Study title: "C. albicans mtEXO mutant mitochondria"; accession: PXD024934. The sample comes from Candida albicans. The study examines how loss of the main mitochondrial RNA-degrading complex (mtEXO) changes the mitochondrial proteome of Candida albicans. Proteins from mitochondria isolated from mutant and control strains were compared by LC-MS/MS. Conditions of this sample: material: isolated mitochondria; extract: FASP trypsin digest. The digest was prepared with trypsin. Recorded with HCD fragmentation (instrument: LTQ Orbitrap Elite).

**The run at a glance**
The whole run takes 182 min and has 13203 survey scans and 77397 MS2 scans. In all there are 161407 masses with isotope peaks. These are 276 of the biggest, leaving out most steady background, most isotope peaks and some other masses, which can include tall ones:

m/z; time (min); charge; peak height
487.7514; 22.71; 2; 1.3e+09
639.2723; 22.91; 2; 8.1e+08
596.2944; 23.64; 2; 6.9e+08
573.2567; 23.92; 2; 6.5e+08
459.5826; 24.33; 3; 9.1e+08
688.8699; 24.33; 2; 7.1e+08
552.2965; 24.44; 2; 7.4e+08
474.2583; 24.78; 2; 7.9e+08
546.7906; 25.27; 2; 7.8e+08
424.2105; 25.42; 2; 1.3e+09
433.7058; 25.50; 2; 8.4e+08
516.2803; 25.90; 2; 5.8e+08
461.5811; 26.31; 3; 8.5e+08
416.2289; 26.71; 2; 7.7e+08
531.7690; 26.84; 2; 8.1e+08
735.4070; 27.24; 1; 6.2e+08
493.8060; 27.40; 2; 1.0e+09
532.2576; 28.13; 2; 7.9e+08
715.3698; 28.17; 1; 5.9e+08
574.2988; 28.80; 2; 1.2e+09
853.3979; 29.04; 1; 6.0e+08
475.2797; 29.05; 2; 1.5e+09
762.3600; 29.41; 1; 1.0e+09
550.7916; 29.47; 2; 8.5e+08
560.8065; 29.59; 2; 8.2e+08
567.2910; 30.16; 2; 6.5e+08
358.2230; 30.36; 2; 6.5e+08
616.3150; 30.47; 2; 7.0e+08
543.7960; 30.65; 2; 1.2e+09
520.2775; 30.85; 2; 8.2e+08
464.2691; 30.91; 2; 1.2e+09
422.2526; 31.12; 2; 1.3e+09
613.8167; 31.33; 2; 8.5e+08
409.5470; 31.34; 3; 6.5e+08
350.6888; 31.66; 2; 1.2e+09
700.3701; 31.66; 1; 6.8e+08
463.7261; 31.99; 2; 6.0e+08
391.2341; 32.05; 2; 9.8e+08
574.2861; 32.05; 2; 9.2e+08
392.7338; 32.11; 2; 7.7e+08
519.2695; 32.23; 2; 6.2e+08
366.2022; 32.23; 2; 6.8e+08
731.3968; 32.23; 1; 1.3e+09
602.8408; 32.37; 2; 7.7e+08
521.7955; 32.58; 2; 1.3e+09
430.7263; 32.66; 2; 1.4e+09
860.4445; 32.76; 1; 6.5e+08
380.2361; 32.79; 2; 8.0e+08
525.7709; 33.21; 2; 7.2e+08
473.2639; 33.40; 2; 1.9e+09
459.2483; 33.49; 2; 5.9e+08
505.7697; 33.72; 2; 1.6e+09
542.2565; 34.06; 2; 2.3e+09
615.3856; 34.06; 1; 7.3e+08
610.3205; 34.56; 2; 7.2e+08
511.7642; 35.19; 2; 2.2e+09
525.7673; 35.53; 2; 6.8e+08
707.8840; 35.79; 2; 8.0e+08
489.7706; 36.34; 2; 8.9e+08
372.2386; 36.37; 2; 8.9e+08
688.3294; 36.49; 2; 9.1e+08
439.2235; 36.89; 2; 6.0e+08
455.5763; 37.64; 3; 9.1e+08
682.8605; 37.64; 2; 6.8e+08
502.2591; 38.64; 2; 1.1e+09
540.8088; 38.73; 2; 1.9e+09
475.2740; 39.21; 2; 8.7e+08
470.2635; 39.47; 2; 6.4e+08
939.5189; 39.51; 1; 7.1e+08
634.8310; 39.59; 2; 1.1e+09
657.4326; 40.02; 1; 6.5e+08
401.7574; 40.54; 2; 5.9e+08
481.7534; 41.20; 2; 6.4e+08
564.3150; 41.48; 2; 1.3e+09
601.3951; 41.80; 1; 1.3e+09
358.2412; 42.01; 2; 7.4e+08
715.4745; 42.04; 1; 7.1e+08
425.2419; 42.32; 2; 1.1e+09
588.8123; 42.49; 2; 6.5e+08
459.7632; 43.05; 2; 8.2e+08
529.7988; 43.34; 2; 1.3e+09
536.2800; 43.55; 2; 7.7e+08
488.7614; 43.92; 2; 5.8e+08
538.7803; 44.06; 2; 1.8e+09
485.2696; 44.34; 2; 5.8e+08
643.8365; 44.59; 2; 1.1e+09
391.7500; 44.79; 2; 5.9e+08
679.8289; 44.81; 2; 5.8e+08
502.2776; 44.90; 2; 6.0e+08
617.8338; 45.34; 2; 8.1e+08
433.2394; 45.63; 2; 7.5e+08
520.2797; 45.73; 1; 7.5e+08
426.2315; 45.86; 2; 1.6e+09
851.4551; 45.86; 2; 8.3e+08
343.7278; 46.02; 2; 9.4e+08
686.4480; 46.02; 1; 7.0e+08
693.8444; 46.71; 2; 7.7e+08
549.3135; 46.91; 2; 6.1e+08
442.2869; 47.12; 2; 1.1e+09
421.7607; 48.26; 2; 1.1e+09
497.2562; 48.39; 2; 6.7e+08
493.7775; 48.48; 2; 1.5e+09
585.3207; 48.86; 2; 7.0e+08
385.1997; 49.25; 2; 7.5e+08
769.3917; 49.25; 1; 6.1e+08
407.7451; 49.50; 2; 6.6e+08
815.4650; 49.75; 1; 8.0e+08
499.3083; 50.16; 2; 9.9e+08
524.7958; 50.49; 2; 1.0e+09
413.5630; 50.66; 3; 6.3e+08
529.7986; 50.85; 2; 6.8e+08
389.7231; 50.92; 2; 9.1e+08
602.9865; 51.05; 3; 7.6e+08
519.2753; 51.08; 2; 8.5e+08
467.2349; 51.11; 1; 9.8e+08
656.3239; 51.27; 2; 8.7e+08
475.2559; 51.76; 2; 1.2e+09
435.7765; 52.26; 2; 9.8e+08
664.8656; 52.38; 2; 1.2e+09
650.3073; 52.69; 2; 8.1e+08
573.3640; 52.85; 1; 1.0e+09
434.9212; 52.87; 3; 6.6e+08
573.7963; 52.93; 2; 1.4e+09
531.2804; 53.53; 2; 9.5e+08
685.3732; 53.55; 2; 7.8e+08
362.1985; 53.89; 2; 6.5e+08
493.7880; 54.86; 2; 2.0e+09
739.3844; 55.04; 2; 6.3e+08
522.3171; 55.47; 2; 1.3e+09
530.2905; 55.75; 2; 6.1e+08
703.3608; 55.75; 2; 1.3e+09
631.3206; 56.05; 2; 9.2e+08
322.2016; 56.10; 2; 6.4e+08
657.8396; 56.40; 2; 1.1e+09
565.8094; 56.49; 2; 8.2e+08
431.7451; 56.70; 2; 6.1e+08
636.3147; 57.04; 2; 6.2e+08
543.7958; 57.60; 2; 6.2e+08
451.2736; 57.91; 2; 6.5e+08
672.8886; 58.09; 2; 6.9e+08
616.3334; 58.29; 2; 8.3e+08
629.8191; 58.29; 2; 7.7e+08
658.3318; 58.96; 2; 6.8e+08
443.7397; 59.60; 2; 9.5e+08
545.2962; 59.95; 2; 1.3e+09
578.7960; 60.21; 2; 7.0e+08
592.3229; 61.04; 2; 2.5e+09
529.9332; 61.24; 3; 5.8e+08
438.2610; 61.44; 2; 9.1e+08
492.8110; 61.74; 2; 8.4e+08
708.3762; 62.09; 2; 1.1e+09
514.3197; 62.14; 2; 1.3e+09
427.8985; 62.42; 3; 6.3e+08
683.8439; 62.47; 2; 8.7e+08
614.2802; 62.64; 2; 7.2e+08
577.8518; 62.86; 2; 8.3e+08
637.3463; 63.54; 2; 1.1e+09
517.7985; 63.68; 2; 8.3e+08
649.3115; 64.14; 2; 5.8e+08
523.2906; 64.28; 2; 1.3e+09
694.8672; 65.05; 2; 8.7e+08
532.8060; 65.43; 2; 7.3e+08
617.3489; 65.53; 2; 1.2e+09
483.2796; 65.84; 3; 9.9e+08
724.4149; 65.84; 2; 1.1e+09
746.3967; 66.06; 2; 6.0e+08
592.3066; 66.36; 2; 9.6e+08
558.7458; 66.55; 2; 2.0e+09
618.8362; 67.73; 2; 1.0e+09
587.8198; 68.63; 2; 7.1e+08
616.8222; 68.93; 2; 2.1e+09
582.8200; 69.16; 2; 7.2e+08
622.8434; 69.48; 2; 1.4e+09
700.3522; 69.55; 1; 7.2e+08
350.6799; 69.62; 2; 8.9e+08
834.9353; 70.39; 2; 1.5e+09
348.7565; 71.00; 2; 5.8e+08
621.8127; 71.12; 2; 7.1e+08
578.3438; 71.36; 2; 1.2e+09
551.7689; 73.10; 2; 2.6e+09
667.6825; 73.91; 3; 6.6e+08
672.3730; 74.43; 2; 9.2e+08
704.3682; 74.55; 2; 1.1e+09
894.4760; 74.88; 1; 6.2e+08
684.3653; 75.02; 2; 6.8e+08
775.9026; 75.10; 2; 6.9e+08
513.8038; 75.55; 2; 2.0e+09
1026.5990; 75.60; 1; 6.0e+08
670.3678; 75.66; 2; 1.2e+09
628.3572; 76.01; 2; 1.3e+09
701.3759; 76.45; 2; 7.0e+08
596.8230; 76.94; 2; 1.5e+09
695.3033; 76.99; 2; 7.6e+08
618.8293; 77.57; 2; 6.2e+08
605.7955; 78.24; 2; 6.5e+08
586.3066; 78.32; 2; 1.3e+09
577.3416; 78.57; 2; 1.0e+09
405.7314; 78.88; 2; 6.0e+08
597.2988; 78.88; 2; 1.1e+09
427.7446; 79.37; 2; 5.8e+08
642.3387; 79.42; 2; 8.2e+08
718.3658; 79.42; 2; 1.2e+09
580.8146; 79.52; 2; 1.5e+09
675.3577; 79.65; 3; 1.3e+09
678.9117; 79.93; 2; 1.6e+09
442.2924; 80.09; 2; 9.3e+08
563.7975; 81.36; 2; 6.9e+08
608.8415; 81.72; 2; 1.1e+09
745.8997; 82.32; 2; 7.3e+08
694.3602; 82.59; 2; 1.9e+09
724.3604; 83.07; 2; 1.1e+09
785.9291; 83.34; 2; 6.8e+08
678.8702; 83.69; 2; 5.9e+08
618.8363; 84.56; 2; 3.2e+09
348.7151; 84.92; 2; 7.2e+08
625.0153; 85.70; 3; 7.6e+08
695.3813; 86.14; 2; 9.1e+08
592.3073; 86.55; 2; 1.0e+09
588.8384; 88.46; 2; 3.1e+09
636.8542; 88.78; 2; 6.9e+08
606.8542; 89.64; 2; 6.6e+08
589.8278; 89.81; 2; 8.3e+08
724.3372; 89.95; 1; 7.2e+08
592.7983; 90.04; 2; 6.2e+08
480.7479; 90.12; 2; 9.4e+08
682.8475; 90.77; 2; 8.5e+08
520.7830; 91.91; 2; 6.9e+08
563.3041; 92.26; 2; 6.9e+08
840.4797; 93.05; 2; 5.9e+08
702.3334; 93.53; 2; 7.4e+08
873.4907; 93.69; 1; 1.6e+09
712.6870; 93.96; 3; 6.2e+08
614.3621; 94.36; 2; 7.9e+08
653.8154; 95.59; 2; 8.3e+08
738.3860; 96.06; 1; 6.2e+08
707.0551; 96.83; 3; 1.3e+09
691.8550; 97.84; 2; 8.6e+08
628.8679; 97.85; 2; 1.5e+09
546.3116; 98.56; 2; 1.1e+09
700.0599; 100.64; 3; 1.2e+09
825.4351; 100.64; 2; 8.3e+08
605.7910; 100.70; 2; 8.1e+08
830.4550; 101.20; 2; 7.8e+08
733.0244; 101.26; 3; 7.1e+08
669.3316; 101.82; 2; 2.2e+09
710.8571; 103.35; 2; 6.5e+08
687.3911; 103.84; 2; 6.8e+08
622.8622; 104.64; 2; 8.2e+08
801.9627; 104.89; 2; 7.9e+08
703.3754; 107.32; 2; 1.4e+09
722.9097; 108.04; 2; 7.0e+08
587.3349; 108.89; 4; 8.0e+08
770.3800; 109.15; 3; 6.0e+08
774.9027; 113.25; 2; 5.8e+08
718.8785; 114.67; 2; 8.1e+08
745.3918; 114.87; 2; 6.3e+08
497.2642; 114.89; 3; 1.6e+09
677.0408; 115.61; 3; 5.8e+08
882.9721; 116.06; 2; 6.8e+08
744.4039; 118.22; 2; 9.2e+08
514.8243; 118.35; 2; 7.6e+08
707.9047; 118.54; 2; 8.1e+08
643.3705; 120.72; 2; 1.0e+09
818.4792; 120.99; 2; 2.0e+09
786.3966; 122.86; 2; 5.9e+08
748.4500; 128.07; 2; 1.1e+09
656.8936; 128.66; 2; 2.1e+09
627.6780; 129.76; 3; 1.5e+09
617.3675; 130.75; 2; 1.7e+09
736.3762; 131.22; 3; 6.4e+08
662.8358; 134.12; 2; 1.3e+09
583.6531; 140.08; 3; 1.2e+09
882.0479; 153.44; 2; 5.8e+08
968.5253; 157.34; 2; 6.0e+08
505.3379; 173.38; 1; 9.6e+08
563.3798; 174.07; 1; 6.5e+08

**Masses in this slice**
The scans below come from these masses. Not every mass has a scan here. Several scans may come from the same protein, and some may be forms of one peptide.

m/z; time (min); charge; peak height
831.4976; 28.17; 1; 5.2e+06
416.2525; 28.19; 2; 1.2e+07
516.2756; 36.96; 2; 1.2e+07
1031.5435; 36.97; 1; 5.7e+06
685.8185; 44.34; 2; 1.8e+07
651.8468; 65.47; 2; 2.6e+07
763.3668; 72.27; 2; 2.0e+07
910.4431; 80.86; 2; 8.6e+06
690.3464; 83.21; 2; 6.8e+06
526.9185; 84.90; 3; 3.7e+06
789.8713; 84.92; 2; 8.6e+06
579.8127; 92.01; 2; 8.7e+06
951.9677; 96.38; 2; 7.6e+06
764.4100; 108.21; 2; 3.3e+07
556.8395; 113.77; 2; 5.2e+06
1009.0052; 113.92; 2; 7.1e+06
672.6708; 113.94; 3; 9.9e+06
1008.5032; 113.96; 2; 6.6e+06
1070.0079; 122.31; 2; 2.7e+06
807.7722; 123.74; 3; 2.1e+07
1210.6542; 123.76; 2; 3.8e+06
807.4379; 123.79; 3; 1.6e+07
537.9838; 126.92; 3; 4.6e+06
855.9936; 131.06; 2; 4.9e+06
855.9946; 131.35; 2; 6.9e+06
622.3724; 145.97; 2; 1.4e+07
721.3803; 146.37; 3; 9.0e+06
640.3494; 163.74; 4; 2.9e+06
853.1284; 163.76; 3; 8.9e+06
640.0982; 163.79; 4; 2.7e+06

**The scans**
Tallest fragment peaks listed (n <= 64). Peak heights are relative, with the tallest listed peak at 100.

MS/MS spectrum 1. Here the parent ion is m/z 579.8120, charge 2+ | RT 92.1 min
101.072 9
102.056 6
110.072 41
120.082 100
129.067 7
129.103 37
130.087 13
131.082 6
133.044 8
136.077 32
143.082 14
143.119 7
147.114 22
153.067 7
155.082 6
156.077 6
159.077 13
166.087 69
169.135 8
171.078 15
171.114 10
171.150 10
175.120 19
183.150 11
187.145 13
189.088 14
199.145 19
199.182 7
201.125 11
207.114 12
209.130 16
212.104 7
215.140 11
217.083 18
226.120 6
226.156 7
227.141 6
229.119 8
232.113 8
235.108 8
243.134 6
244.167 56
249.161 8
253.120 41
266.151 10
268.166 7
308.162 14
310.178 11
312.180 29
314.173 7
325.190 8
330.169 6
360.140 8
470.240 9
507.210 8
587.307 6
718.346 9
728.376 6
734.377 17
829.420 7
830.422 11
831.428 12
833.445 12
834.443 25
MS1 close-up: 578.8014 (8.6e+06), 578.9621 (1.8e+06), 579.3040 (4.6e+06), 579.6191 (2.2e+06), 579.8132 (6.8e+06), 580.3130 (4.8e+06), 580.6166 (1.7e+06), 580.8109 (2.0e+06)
Likeliest peptide: no peptide assigned

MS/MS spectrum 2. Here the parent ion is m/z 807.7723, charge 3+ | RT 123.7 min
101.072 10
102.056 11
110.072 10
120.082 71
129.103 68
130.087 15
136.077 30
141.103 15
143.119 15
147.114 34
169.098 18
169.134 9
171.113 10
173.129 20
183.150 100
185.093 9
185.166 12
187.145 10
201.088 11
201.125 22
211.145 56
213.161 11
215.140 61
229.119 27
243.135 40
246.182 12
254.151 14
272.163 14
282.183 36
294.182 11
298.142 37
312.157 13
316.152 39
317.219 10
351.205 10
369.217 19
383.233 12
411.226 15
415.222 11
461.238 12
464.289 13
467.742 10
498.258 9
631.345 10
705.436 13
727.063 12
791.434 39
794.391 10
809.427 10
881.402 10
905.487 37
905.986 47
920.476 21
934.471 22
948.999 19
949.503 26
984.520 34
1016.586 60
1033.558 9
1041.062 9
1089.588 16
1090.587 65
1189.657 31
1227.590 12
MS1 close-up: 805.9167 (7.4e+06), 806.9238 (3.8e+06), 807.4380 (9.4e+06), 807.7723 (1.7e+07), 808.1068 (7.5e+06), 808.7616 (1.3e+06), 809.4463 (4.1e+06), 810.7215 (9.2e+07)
Likeliest peptide: IEPLASPSFGNYKPVDIQFAVK via the M+1 peak
Probability correct: 99%
Peaks accounted for:
  120.082 Imm-F
  129.103 y1-H2O
  215.140 a2
  1016.586 y9
  905.986 y16++ iso1
  243.135 b2
  905.487 y16++
  282.183 internal PLA
  147.114 y1
  984.520 y18++
  136.077 Imm-Y
  949.503 y17++ iso1
  369.217 internal PLAS
  948.999 y17++
  1089.588 y20++
  130.087 y1-NH3
  411.226 internal EPLA
  272.163 internal LAS
  254.151 internal LAS-H2O
  464.289 y4
  312.157 internal PVD
  705.436 y6
  246.182 y2
  102.056 Imm-E
  317.219 y3
  101.072 Imm-Q
  1041.062 y19++

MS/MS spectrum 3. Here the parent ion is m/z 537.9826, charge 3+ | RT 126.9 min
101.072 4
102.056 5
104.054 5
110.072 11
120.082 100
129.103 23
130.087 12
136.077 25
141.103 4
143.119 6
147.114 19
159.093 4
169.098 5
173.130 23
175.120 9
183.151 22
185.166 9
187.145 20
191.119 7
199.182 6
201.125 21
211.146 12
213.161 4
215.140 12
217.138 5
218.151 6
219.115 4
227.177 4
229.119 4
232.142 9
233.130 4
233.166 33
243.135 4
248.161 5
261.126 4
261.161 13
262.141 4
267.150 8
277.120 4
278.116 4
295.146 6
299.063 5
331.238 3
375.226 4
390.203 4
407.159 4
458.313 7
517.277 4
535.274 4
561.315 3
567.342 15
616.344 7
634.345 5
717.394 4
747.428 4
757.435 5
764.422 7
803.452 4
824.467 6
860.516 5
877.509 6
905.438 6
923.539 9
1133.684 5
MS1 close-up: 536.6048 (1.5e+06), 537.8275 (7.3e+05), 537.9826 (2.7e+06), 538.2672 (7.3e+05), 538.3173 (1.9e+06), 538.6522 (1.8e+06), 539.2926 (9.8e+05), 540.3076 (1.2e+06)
Likeliest peptide: LFFAPIVNHIELAK
Probability correct: 99%
Peaks accounted for:
  120.082 Imm-F
  233.166 a2
  129.103 y1-H2O
  183.151 internal PI-CO
  201.125 y2-NH3
  147.114 y1
  567.342 y10++
  261.161 b2
  211.146 internal PI
  130.087 y1-NH3
  215.140 internal IE-CO
  110.072 Imm-H
  185.166 internal IV-CO
  923.539 y8
  267.150 internal FF-CO
  191.119 internal FA-CO
  824.467 y7
  218.151 y2
  295.146 internal FF
  102.056 Imm-E
  169.098 internal AP
  1133.684 y10
  213.161 internal IV
  219.115 internal FA
  141.103 internal AP-CO
  243.135 internal IE
  561.315 internal PIVNH
  331.238 y3

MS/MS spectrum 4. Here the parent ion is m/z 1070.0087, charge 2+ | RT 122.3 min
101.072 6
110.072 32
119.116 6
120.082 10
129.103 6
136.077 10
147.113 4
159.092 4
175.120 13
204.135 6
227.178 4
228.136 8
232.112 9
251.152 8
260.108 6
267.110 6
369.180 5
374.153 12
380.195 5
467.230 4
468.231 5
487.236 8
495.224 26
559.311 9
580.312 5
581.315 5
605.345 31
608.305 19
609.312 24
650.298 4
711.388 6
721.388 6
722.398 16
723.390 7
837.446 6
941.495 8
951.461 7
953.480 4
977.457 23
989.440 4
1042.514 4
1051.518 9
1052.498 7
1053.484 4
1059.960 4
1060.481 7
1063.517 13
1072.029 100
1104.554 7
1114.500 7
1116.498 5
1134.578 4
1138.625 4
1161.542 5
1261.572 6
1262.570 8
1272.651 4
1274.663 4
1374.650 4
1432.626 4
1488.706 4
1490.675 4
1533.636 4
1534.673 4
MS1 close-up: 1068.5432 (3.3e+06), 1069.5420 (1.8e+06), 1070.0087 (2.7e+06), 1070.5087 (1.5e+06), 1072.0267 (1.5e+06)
Likeliest peptide: C[Carbamidomethyl]VNLYNIFHPC[Carbamidomethyl]DPVAYR via the M+1 peak
Probability correct: 99%
Peaks accounted for:
  110.072 Imm-H
  605.345 y5
  977.457 y8
  175.120 y1
  374.153 b3
  120.082 Imm-F
  136.077 Imm-Y
  232.112 a2
  1262.570 y10 iso1
  487.236 b4
  1060.481 parent-H2O++
  1114.500 y9
  1261.572 y10
  260.108 b2
  1161.542 b9
  1374.650 y11
  650.298 b5
  1488.706 y12
  1533.636 b12

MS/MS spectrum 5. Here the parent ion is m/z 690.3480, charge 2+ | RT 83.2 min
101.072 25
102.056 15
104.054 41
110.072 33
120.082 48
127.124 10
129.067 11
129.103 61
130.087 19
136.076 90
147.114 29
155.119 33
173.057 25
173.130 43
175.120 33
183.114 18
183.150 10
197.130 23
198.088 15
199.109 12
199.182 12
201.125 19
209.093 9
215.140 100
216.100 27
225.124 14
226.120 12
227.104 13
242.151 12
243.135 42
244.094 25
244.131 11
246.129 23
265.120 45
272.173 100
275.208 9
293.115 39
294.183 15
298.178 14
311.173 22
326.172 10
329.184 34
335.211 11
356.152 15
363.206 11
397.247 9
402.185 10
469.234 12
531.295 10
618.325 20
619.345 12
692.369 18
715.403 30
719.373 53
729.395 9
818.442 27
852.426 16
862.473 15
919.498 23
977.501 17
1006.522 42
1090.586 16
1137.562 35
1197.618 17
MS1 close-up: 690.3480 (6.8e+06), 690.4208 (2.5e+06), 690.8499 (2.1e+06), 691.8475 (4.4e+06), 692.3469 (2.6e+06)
Likeliest peptide: EIMSTVTSELNR
Probability correct: 99%
Peaks accounted for:
  215.140 a2
  719.373 y6
  243.135 b2
  1006.522 y9
  104.054 Imm-M
  1137.562 y10
  175.120 y1
  818.442 y7
  919.498 y8
  618.325 y5
  102.056 a1
  225.124 b2-H2O
  531.295 y4

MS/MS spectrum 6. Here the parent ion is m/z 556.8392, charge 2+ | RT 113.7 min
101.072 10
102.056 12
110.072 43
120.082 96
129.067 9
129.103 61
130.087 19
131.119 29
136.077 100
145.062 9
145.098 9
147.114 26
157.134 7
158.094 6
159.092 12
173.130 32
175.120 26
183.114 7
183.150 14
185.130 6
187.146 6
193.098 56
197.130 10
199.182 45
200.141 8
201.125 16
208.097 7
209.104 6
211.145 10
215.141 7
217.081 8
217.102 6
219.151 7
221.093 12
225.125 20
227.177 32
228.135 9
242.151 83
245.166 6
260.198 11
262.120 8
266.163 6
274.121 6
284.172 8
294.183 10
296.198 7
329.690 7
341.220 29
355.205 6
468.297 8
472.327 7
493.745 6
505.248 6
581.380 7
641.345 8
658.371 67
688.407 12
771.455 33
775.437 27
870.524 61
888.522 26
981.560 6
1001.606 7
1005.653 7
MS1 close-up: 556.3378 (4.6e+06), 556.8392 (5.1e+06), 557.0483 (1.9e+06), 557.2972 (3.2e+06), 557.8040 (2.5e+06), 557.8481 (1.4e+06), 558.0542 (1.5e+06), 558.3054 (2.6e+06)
Likeliest peptide: IQVLPISWR via the M+1 peak
Probability correct: 98%
Peaks accounted for:
  242.151 b2
  658.371 y5
  870.524 y7
  771.455 y6
  341.220 b3
  175.120 y1
  225.125 b2-NH3
  159.092 Imm-W
  101.072 Imm-Q
  641.345 y5-NH3
  329.690 y5++
  158.094 y1-NH3
  981.560 y8-NH3

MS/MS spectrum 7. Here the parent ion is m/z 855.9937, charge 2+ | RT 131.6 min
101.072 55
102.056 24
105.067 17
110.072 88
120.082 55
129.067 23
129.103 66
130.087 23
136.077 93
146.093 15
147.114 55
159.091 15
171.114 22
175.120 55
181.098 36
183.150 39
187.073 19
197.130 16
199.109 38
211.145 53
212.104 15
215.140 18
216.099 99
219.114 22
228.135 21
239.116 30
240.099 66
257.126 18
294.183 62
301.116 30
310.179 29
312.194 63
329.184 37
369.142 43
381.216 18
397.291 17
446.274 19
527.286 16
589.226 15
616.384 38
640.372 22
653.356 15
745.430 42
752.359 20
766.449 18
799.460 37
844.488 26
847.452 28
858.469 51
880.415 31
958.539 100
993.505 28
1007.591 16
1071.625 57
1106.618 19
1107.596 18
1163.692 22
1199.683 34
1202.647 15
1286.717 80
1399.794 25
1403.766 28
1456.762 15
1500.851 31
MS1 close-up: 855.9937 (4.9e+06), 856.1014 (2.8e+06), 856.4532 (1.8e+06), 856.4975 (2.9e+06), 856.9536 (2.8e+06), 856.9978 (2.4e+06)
Likeliest peptide: LPTLSQINVEGISALR
Probability correct: 99%
Peaks accounted for:
  958.539 y9
  1286.717 y12
  312.194 b3
  294.183 b3-H2O
  1071.625 y10
  175.120 y1
  101.072 Imm-Q
  211.145 b2
  745.430 y7
  183.150 a2
  616.384 y6
  799.460 y15++
  1199.683 y11
  1500.851 y14
  844.488 y8
  1399.794 y13
  102.056 Imm-E
  640.372 b6
  446.274 y4
  527.286 internal PTLSQ
Looks chimeric with: SQIFSTAADNQPTVLIQVYEGER, 3+, precursor 856.10. Ions: b2 216.099, b3 329.184, y6 752.359, y8 993.505, y12 1403.766

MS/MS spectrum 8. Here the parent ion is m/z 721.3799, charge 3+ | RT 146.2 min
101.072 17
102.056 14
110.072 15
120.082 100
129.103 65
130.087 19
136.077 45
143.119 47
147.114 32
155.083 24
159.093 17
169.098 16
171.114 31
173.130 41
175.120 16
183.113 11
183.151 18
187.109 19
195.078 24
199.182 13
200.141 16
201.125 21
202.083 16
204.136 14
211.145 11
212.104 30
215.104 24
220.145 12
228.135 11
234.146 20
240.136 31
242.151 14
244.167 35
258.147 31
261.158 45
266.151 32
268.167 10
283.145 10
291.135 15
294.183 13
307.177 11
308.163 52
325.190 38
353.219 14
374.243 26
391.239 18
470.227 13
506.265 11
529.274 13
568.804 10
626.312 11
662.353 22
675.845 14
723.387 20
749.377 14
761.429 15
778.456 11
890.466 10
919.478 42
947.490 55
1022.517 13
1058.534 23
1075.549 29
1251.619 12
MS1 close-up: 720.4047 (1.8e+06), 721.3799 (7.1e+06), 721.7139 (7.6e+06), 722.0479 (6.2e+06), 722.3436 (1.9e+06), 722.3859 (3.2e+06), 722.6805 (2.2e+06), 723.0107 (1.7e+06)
Likeliest peptide: NPLPGISDAFKEDFGSIIGGK
Probability correct: 90%
Peaks accounted for:
  120.082 Imm-F
  129.103 y1-H2O
  308.163 b3-NH3
  261.158 y3
  919.478 y18++
  325.190 b3
  244.167 y5++
  147.114 y1
  258.147 internal GIS
  240.136 internal GIS-H2O
  212.104 b2
  374.243 y4
  195.078 b2-NH3
  662.353 b7-NH3
  187.109 y2-NH3
  130.087 y1-NH3
  761.429 y8-NH3
  204.136 y2
  102.056 Imm-E
  470.227 internal PGISD
  1022.517 y10
  778.456 y8
  228.135 internal IGG
  307.177 b3-H2O
  268.167 internal LPG

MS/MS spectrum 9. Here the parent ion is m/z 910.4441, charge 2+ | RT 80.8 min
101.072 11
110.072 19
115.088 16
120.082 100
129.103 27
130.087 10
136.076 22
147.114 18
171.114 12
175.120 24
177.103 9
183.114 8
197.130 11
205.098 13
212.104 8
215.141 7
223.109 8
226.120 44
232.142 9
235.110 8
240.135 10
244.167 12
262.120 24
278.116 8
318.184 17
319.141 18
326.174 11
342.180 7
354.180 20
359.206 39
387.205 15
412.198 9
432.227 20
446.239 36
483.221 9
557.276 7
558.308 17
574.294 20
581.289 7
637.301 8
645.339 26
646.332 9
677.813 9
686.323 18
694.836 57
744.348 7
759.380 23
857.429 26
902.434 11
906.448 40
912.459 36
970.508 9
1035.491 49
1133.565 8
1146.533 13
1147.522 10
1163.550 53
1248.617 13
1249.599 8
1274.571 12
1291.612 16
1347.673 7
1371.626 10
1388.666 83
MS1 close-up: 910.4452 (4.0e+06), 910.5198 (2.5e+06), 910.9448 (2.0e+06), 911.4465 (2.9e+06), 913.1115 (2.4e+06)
Likeliest peptide: IGFNPQQEFNAQSPSR
Probability correct: 99%
Peaks accounted for:
  120.082 Imm-F
  1388.666 y12
  694.836 y12++
  1163.550 y10
  1035.491 y9
  226.120 internal PQ
  906.448 y8
  359.206 y3
  446.239 y4
  645.339 y6
  175.120 y1
  262.120 internal FN
  759.380 y7
  354.180 internal PQQ
  574.294 y5
  432.227 b4
  319.141 internal GFN
  686.323 y12-NH3++
  318.184 b3
  1291.612 y11
  1146.533 y10-NH3
  205.098 internal GF
  171.114 b2
  101.072 Imm-Q
  1371.626 y12-NH3
  177.103 internal GF-CO
  483.221 internal PQQE
  212.104 internal NP
  637.301 y11-H2O++
  557.276 y5-NH3
  342.180 y3-NH3

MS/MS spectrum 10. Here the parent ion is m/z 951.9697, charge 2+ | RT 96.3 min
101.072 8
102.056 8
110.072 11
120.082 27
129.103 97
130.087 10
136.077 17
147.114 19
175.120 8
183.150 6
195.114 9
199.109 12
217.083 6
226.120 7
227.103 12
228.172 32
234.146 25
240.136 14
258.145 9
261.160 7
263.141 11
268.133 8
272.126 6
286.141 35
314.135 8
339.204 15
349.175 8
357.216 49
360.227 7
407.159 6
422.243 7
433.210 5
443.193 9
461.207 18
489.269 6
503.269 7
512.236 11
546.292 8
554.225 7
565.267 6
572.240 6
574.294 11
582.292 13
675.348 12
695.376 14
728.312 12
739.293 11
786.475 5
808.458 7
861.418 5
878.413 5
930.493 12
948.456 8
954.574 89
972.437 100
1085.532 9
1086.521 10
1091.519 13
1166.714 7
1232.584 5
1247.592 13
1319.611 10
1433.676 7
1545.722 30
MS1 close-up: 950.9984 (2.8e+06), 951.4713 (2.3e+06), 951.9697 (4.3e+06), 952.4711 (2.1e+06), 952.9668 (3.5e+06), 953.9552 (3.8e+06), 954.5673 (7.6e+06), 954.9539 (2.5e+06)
Likeliest peptide: VKEPESFIPFSEYDSK via the M+1 peak
Probability correct: 99%
Peaks accounted for:
  972.437 y8
  129.103 y1-H2O
  357.216 b3
  228.172 b2
  1545.722 y13
  120.082 Imm-F
  234.146 y2
  147.114 y1
  461.207 internal PESF
  136.077 Imm-Y
  339.204 b3-H2O
  930.493 b8
  728.312 y6
  739.293 internal PFSEYD
  574.294 internal PESFI
  512.236 y4
  130.087 y1-NH3
  1319.611 y11
  1085.532 y9
  314.135 internal PES
  102.056 Imm-E
  349.175 y3
  878.413 b15++
  1232.584 y10

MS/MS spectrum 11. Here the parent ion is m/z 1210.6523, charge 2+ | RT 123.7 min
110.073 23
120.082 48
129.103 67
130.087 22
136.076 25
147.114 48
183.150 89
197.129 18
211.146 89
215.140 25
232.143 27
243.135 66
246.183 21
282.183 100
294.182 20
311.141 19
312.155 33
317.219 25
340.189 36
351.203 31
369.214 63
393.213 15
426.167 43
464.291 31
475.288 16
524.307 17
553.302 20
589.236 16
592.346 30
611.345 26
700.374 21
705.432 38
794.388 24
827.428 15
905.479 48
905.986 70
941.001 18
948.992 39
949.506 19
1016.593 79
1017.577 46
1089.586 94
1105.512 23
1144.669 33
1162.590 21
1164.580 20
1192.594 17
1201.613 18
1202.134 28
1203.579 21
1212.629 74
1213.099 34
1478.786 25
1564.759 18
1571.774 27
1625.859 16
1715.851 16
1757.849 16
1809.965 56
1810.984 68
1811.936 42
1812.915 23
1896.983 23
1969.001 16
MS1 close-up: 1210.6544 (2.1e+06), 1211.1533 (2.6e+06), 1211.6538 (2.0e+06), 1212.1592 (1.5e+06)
Likeliest peptide: IEPLASPSFGNYKPVDIQFAVK
Probability correct: 99%
Peaks accounted for:
  282.183 internal PLA
  1089.586 y20++
  211.146 internal PL
  183.150 internal PL-CO
  1016.593 y9
  905.986 b17-H2O++
  1810.984 y16 iso1
  129.103 y1-H2O
  243.135 b2
  369.214 internal PLAS
  1809.965 y16
  905.479 y16++
  147.114 y1
  120.082 Imm-F
  1811.936 b17-NH3
  948.992 y17++
  705.432 y6
  340.189 b3
  312.155 internal PVD
  1144.669 y10
  464.291 y4
  592.346 y5
  1202.134 parent-NH3++
  611.345 b6
  317.219 y3
  136.076 Imm-Y
  215.140 a2
  1478.786 y13
  1896.983 y17
  130.087 y1-NH3
  246.183 y2
  553.302 internal PVDIQ
  197.129 internal PV
  524.307 b5
  1715.851 b16
  1625.859 y14

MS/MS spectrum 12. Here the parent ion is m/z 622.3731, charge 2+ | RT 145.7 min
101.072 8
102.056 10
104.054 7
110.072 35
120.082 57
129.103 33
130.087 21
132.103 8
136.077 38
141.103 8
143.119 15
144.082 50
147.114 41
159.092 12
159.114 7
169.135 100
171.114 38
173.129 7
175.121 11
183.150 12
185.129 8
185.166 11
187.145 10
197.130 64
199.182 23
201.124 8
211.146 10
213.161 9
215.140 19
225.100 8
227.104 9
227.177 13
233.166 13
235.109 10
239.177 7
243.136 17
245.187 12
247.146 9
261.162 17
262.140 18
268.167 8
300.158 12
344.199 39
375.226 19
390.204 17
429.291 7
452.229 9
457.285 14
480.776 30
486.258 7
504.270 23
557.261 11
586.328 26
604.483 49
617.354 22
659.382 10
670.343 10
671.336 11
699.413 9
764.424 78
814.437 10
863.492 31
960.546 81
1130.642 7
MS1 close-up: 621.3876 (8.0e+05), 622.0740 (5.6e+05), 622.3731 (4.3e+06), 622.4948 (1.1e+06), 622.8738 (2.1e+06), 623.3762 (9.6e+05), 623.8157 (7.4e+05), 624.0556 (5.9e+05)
Likeliest peptide: LGLPVFLELDK
Probability correct: 99%
Peaks accounted for:
  960.546 y8
  764.424 y6
  120.082 Imm-F
  147.114 y1
  344.199 internal PVF
  171.114 b2
  129.103 y1-H2O
  863.492 y7
  480.776 y8++
  586.328 internal PVFLE
  504.270 y4
  617.354 y5
  130.087 y1-NH3
  375.226 y3
  262.140 y2
  390.204 internal FLE
  143.119 a2
  457.285 internal LPVF
  102.056 Imm-E
  699.413 internal PVFLEL
  268.167 internal GLP
  1130.642 y10
  486.258 y4-H2O

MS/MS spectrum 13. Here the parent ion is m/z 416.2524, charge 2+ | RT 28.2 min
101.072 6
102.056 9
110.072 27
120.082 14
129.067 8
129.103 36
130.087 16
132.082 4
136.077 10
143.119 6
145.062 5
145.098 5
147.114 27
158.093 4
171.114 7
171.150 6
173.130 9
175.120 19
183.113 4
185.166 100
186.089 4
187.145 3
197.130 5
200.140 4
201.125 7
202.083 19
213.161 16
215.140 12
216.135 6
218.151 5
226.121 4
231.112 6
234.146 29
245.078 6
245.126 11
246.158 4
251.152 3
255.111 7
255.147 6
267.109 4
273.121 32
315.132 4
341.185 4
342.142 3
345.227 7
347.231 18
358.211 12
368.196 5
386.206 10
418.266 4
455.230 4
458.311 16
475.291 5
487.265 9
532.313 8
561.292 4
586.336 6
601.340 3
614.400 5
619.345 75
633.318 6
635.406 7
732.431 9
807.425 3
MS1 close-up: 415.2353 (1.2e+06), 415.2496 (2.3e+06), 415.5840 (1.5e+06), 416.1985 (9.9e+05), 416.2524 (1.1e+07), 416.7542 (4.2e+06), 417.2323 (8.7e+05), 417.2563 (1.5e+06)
Likeliest peptide: VISGGALSK
Probability correct: 99%
Peaks accounted for:
  185.166 a2
  619.345 y7
  129.103 y1-H2O
  234.146 y2
  147.114 y1
  202.083 internal SGG
  347.231 y3
  130.087 y1-NH3
  213.161 b2
  732.431 y8
  532.313 y6
  201.125 y4-NH3++
  216.135 y2-H2O
  145.062 internal SG
  475.291 y5
  418.266 y4
  186.089 internal GGA
  601.340 y7-H2O
Looks chimeric with: AGSGVIVAR, 2+, precursor 415.25. Ions: b2 129.067, y1 175.120, y2 246.158, b4 273.121, y3 345.227, y4 458.311, y6 614.400

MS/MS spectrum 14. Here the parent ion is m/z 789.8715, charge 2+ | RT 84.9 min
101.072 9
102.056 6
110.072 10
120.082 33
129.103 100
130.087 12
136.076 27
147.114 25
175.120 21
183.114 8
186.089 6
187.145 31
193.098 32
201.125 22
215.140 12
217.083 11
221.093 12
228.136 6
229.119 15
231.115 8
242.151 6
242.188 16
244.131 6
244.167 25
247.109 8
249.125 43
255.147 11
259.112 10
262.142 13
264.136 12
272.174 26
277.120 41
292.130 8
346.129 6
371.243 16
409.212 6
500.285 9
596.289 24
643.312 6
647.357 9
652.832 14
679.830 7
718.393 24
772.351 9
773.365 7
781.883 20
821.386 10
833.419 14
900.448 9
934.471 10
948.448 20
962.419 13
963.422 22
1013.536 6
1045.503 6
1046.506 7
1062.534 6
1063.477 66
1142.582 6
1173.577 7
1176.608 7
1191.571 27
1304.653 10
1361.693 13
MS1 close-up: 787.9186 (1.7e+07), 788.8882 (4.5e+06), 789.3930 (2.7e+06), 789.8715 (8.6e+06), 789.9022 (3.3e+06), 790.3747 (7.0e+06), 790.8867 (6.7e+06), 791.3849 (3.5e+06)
Likeliest peptide: GYSEELKESFFDK
Probability correct: 99%
Peaks accounted for:
  129.103 y1-H2O
  120.082 Imm-F
  193.098 a2
  136.076 Imm-Y
  147.114 y1
  262.142 y2
  130.087 y1-NH3
  221.093 b2
  772.351 y6
  900.448 y7
  679.830 y11++
  409.212 y3
  102.056 Imm-E
  643.312 y5
  1142.582 y9
  1013.536 y8
  244.131 y2-H2O

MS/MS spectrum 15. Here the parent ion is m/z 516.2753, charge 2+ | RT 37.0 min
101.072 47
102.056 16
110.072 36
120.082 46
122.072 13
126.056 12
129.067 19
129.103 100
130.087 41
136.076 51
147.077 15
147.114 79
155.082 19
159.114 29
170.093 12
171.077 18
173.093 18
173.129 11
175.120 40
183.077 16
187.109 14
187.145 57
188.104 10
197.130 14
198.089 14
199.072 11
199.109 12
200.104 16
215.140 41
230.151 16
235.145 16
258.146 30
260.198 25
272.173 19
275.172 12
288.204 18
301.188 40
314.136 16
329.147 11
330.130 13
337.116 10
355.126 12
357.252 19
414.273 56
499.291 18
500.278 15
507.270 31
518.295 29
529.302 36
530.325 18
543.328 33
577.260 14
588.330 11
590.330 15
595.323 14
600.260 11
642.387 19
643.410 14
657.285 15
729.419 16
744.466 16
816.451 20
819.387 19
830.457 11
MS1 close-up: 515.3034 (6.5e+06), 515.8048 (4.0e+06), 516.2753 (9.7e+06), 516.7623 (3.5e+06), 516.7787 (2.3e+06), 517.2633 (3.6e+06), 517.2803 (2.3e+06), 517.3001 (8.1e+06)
Likeliest peptide: QSSSLDGPLK
Probability correct: 99%
Peaks accounted for:
  129.103 y1-H2O
  147.114 y1
  414.273 y4
  101.072 a1
  130.087 y1-NH3
  529.302 y5
  507.270 parent-H2O++
  260.198 y2
  816.451 y8
  357.252 y3
  642.387 y6
  729.419 y7
  657.285 b7-H2O
  198.089 b2-H2O
  199.072 b2-NH3
  188.104 a2

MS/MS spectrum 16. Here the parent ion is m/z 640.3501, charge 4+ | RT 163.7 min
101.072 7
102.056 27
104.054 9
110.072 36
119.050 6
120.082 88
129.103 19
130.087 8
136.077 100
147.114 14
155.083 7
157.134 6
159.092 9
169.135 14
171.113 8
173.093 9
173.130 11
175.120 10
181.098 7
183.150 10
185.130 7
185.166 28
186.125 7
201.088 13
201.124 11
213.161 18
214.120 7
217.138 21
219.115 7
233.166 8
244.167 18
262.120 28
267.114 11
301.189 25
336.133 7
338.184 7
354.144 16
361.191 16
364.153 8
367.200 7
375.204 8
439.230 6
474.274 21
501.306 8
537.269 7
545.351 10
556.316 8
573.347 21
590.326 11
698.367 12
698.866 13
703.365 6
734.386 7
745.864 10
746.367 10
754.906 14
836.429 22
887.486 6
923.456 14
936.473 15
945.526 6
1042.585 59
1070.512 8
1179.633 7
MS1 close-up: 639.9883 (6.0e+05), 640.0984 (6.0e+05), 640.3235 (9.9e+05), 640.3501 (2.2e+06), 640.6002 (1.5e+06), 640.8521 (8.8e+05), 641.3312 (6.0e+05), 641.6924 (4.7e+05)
Likeliest peptide: VLFNVIAEYLSEHPTTLESIGPK via the M+1 peak
Probability correct: 99%
Peaks accounted for:
  136.077 Imm-Y
  120.082 Imm-F
  1042.585 y10
  110.072 Imm-H
  262.120 internal FN
  185.166 a2
  102.056 Imm-E
  301.189 y3
  474.274 b4
  573.347 b5
  129.103 y1-H2O
  244.167 y2
  213.161 b2
  361.191 internal FNV
  354.144 internal SEH
  936.473 y17++
  147.114 y1
  754.906 y14++
  698.866 y13++ iso1
  201.088 internal AE
  698.367 y13++
  173.130 internal LS-CO
  201.124 internal LS
  590.326 y11++
  545.351 a5
  173.093 internal AE-CO
  556.316 b5-NH3
  501.306 y5
  130.087 y1-NH3
  375.204 internal LFN
  171.113 internal IG
  364.153 internal AEY
  186.125 internal NV-CO
  336.133 internal SEH-H2O
  214.120 internal NV
  155.083 internal GP
  1179.633 y11
  185.130 internal IA
  945.526 y9
  157.134 internal IA-CO

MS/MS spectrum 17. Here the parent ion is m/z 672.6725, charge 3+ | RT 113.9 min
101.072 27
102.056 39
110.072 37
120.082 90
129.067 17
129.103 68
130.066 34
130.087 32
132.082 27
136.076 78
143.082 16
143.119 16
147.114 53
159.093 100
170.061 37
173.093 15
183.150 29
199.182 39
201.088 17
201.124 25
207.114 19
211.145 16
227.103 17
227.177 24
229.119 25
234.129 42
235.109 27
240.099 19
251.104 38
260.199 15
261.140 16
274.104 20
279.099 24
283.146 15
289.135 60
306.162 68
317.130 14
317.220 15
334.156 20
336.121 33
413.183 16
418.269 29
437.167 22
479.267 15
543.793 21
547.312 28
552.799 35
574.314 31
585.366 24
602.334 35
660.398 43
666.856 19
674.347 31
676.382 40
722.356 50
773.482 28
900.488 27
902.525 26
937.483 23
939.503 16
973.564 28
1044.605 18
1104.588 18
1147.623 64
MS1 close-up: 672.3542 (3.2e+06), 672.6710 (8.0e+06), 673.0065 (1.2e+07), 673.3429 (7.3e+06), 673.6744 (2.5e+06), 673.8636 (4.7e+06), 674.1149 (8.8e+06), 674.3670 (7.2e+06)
Likeliest peptide: WFYASDVPISKPEWYK
Probability correct: 90%
Peaks accounted for:
  159.093 Imm-W
  120.082 Imm-F
  136.076 Imm-Y
  129.103 y1-H2O
  306.162 a2
  1147.623 y9
  147.114 y1
  722.356 y5
  102.056 Imm-E
  130.087 y1-NH3
  574.314 y9++
  937.483 y7
  437.167 internal YASD
  334.156 b2
  274.104 internal ASD
  413.183 internal PEW

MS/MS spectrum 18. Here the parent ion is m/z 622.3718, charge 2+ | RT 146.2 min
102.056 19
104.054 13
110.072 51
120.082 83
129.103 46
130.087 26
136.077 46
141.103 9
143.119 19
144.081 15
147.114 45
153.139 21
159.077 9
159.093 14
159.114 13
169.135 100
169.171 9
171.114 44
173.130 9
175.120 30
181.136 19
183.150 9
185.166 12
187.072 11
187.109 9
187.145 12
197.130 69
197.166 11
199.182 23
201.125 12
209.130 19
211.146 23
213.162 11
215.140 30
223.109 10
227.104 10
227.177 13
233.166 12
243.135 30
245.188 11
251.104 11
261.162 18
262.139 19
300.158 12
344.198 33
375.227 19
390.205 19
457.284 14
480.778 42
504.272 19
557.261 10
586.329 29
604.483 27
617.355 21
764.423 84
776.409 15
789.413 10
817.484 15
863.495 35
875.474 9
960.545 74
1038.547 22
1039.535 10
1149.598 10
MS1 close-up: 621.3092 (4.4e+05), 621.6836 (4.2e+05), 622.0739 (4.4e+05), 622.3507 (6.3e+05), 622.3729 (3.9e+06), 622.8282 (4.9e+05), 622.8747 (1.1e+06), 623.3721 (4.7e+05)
The same precursor as scan 12. Shared peaks include scan 12's y2, y3, y4, y5, y6, y7, y8 and y8++.
Likeliest peptide: LGLPVFLELDK
Probability correct: 99%
Peaks accounted for:
  764.423 y6
  120.082 Imm-F
  960.545 y8
  129.103 y1-H2O
  147.114 y1
  171.114 b2
  480.778 y8++
  863.495 y7
  344.198 internal PVF
  586.329 internal PVFLE
  130.087 y1-NH3
  617.355 y5
  143.119 a2
  375.227 y3
  390.205 internal FLE
  504.272 y4
  102.056 Imm-E
  262.139 y2
  457.284 internal LPVF

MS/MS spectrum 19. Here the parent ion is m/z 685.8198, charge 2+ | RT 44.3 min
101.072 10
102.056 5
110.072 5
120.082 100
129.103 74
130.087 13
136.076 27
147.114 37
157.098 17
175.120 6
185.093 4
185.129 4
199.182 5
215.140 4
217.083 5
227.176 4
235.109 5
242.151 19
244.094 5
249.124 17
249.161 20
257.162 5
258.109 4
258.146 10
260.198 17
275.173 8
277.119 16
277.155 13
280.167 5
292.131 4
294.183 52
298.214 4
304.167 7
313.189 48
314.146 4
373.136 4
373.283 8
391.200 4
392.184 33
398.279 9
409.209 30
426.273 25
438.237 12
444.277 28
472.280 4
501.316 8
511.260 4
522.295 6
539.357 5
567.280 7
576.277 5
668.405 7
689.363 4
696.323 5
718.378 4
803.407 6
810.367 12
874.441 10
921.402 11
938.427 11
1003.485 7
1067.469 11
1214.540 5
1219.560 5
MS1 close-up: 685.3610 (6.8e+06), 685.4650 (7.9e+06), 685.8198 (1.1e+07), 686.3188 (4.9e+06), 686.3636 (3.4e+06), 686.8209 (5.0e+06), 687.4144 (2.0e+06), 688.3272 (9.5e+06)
Likeliest peptide: GVFEQNEEYQK
Probability correct: 99%
Peaks accounted for:
  120.082 Imm-F
  129.103 a2
  147.114 y1
  136.076 Imm-Y
  157.098 b2
  249.124 internal FE-CO
  277.119 internal FE
  130.087 y1-NH3
  810.367 y6
  438.237 y3
  938.427 y7
  1067.469 y8
  921.402 y7-NH3
  258.146 y2-NH3
  101.072 Imm-Q
  275.173 y2
  304.167 b3
  567.280 y4
  1214.540 y9
  102.056 Imm-E
  244.094 internal NE
  257.162 y2-H2O
  696.323 y5
  292.131 internal YQ
  258.109 internal EQ
  373.136 internal NEE

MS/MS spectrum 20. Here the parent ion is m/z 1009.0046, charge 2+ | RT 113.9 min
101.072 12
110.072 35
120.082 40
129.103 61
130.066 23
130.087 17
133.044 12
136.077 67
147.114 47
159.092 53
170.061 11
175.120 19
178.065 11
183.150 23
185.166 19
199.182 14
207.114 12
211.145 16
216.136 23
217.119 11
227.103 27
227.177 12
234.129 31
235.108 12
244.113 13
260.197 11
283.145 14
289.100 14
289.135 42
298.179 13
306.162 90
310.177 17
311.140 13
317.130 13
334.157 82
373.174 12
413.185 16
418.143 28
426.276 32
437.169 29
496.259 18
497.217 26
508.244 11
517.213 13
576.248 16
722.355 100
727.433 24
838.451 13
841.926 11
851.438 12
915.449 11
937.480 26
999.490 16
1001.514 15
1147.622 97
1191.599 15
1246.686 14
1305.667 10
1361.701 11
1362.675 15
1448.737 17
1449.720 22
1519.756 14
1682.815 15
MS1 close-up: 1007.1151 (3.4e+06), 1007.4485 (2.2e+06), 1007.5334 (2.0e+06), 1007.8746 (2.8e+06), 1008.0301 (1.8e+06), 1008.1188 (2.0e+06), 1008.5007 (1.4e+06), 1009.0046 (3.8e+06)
Likeliest peptide: WFYASDVPISKPEWYK via the M+1 peak
Probability correct: 99%
Peaks accounted for:
  722.355 y5
  1147.622 y9
  306.162 a2
  334.157 b2
  136.077 Imm-Y
  129.103 y1-H2O
  159.092 Imm-W
  147.114 y1
  120.082 Imm-F
  437.169 internal YASD
  227.103 internal PE
  937.480 y7
  497.217 b3
  216.136 internal SK
  183.150 internal PI-CO
  496.259 y3
  310.177 y2
  1448.737 y12
  130.087 y1-NH3
  999.490 parent-H2O++
  211.145 internal PI
  413.185 internal PEW
  576.248 internal PEWY
  1682.815 y14
  1246.686 y10
  283.145 internal FY-CO
  1519.756 y13
  311.140 internal FY
  298.179 internal PIS
  373.174 internal ASDV
  235.108 internal YA
  207.114 internal YA-CO
  1361.701 y11
  841.926 y14++
  915.449 y15++

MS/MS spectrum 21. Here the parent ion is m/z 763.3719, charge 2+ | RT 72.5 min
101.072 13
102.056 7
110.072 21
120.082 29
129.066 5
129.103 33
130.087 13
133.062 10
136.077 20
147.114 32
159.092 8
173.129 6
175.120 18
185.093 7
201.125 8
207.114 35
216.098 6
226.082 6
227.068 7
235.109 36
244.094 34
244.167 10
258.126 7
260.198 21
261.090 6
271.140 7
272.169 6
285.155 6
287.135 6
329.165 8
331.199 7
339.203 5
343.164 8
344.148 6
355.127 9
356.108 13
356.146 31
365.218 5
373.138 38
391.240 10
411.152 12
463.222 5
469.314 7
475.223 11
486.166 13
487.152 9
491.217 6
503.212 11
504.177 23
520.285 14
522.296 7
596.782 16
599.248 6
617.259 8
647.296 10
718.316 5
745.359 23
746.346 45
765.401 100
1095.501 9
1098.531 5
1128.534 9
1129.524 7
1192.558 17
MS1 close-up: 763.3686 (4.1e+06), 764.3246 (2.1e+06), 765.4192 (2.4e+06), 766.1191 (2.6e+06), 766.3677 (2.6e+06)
Likeliest peptide: SFVPSQDDTFASPK
Probability correct: 90%
Peaks accounted for:
  235.109 b2
  207.114 a2
  129.103 y1-H2O
  147.114 y1
  120.082 Imm-F
  1192.558 y11
  596.782 y11++
  101.072 Imm-Q
  130.087 y1-NH3
  244.167 y2
  1095.501 y10
  331.199 y3

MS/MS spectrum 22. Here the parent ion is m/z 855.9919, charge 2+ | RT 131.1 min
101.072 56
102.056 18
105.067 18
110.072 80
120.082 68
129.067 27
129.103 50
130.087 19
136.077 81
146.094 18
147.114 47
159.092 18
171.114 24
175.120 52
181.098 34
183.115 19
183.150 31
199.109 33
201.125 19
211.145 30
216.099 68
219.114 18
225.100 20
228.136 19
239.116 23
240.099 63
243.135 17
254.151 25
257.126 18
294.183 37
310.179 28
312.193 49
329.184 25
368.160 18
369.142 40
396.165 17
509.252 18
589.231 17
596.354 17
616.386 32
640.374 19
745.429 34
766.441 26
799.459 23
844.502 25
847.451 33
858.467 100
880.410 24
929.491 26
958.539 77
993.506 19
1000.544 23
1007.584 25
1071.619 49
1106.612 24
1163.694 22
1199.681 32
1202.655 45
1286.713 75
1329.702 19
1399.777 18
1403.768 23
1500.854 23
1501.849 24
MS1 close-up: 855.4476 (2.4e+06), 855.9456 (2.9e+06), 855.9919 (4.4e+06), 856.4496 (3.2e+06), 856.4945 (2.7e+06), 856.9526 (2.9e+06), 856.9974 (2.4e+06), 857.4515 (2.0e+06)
Same precursor as scan 7. The peaks in common include that scan's y8, y9, y10, y11, y12, y13, y14 and y15++.
Likeliest peptide: LPTLSQINVEGISALR
Probability correct: 99%
Peaks accounted for:
  958.539 y9
  1286.713 y12
  101.072 Imm-Q
  175.120 y1
  312.193 b3
  1071.619 y10
  294.183 b3-H2O
  745.429 y7
  1199.681 y11
  616.386 y6
  183.150 a2
  211.145 b2
  329.184 internal LSQ
  844.502 y8
  1501.849 y14 iso1
  1500.854 y14
  799.459 y15++
  640.374 b6
  102.056 Imm-E
  1399.777 y13

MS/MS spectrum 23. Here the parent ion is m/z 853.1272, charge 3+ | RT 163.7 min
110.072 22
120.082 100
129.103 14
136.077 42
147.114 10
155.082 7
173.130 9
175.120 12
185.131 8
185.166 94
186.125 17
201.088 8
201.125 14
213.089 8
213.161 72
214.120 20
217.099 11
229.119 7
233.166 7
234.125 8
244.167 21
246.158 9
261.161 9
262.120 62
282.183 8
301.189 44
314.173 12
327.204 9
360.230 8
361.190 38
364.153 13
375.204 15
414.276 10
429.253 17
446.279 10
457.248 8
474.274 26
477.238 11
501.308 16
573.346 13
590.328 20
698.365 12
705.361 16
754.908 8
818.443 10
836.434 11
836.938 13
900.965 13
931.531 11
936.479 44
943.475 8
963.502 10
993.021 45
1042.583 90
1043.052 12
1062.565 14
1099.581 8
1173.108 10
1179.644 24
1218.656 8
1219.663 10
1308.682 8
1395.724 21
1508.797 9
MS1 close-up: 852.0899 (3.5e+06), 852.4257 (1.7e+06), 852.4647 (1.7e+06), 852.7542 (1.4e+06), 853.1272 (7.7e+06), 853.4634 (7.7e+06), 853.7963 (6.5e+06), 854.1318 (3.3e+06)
Likeliest peptide: VLFNVIAEYLSEHPTTLESIGPK
Probability correct: 99%
Peaks accounted for:
  120.082 Imm-F
  185.166 a2
  1042.583 y10
  213.161 b2
  262.120 internal FN
  993.021 y18++
  301.189 y3
  936.479 y17++
  136.077 Imm-Y
  361.190 internal FNV
  474.274 b4
  1179.644 y11
  110.072 Imm-H
  244.167 y2
  1395.724 y13
  590.328 y11++
  214.120 internal NV
  186.125 internal NV-CO
  501.308 y5
  375.204 internal LFN
  201.125 internal LS
  129.103 y1-H2O
  836.938 y15++ iso1
  364.153 internal AEY
  900.965 y16++
  573.346 b5
  698.365 y13++
  314.173 internal IAE
  836.434 y15++
  477.238 internal IAEY
  446.279 a4
  1173.108 y21++
  147.114 y1
  414.276 y4
  261.161 internal LF
  327.204 internal NVI
  173.130 internal LS-CO
  1508.797 y14
  1308.682 y12
  234.125 internal FN-CO
  185.131 internal IA
  360.230 b3
  201.088 internal AE
  457.248 b4-NH3
  754.908 y14++
  1099.581 y20++
  233.166 internal LF-CO
  155.082 internal GP

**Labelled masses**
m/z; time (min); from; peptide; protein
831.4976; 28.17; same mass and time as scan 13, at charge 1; VISGGALSK; Carboxylic ester hydrolase (A0A1D8PGT1)
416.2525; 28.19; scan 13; VISGGALSK; Carboxylic ester hydrolase (A0A1D8PGT1)
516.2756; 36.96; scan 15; QSSSLDGPLK; Carboxylic ester hydrolase (A0A1D8PGT1)
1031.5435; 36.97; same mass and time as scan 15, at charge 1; QSSSLDGPLK; Carboxylic ester hydrolase (A0A1D8PGT1)
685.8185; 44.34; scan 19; GVFEQNEEYQK; Carboxylic ester hydrolase (A0A1D8PGT1)
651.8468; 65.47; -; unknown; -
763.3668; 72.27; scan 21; SFVPSQDDTFASPK; Carboxylic ester hydrolase (A0A1D8PGT1)
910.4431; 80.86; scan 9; IGFNPQQEFNAQSPSR; Carboxylic ester hydrolase (A0A1D8PGT1)
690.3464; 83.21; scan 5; EIMSTVTSELNR; Carboxylic ester hydrolase (A0A1D8PGT1)
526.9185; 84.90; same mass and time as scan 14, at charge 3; GYSEELKESFFDK; Carboxylic ester hydrolase (A0A1D8PGT1)
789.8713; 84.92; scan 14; GYSEELKESFFDK; Carboxylic ester hydrolase (A0A1D8PGT1)
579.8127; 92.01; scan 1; unknown; -
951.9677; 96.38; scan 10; VKEPESFIPFSEYDSK via the M+1 peak; Carboxylic ester hydrolase (A0A1D8PGT1)
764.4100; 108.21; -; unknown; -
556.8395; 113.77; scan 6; IQVLPISWR via the M+1 peak; Carboxylic ester hydrolase (A0A1D8PGT1)
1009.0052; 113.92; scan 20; WFYASDVPISKPEWYK via the M+1 peak; Carboxylic ester hydrolase (A0A1D8PGT1)
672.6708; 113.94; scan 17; WFYASDVPISKPEWYK; Carboxylic ester hydrolase (A0A1D8PGT1)
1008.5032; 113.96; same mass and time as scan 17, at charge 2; WFYASDVPISKPEWYK; Carboxylic ester hydrolase (A0A1D8PGT1)
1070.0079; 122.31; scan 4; C[Carbamidomethyl]VNLYNIFHPC[Carbamidomethyl]DPVAYR via the M+1 peak; Carboxylic ester hydrolase (A0A1D8PGT1)
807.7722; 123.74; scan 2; IEPLASPSFGNYKPVDIQFAVK via the M+1 peak; Carboxylic ester hydrolase (A0A1D8PGT1)
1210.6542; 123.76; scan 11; IEPLASPSFGNYKPVDIQFAVK; Carboxylic ester hydrolase (A0A1D8PGT1)
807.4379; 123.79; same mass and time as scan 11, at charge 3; IEPLASPSFGNYKPVDIQFAVK; Carboxylic ester hydrolase (A0A1D8PGT1)
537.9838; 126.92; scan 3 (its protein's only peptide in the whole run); LFFAPIVNHIELAK; Uncharacterized protein (A0A1D8PL48) (rests on one peptide)
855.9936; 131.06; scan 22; LPTLSQINVEGISALR; Carboxylic ester hydrolase (A0A1D8PGT1)
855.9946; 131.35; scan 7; LPTLSQINVEGISALR; Carboxylic ester hydrolase (A0A1D8PGT1)
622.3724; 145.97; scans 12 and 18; LGLPVFLELDK; SEC65
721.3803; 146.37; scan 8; NPLPGISDAFKEDFGSIIGGK; Carboxylic ester hydrolase (A0A1D8PGT1)
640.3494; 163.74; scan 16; VLFNVIAEYLSEHPTTLESIGPK via the M+1 peak; SEC65
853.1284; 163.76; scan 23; VLFNVIAEYLSEHPTTLESIGPK; SEC65
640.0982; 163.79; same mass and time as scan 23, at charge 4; VLFNVIAEYLSEHPTTLESIGPK; SEC65

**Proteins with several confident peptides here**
- Scans 2, 4, 5, 6, 7, 8, 9, 10, 11, 13, 14, 15, 17, 19, 20, 21 and 22: 14 peptides of Carboxylic ester hydrolase (CAALFM_C203140CA, A0A1D8PGT1). These scans cover residues 55-70, 74-89, 259-271, 275-295, 374-384, 400-408, 411-442, 463-474, 509-518, 555-607 and 680-688 of its 751 residues.
- Scans 12, 16, 18 and 23: 2 peptides of Signal recognition particle SEC65 subunit (SEC65, O14415). These scans cover residues 134-144 and 179-201 of its 275 residues.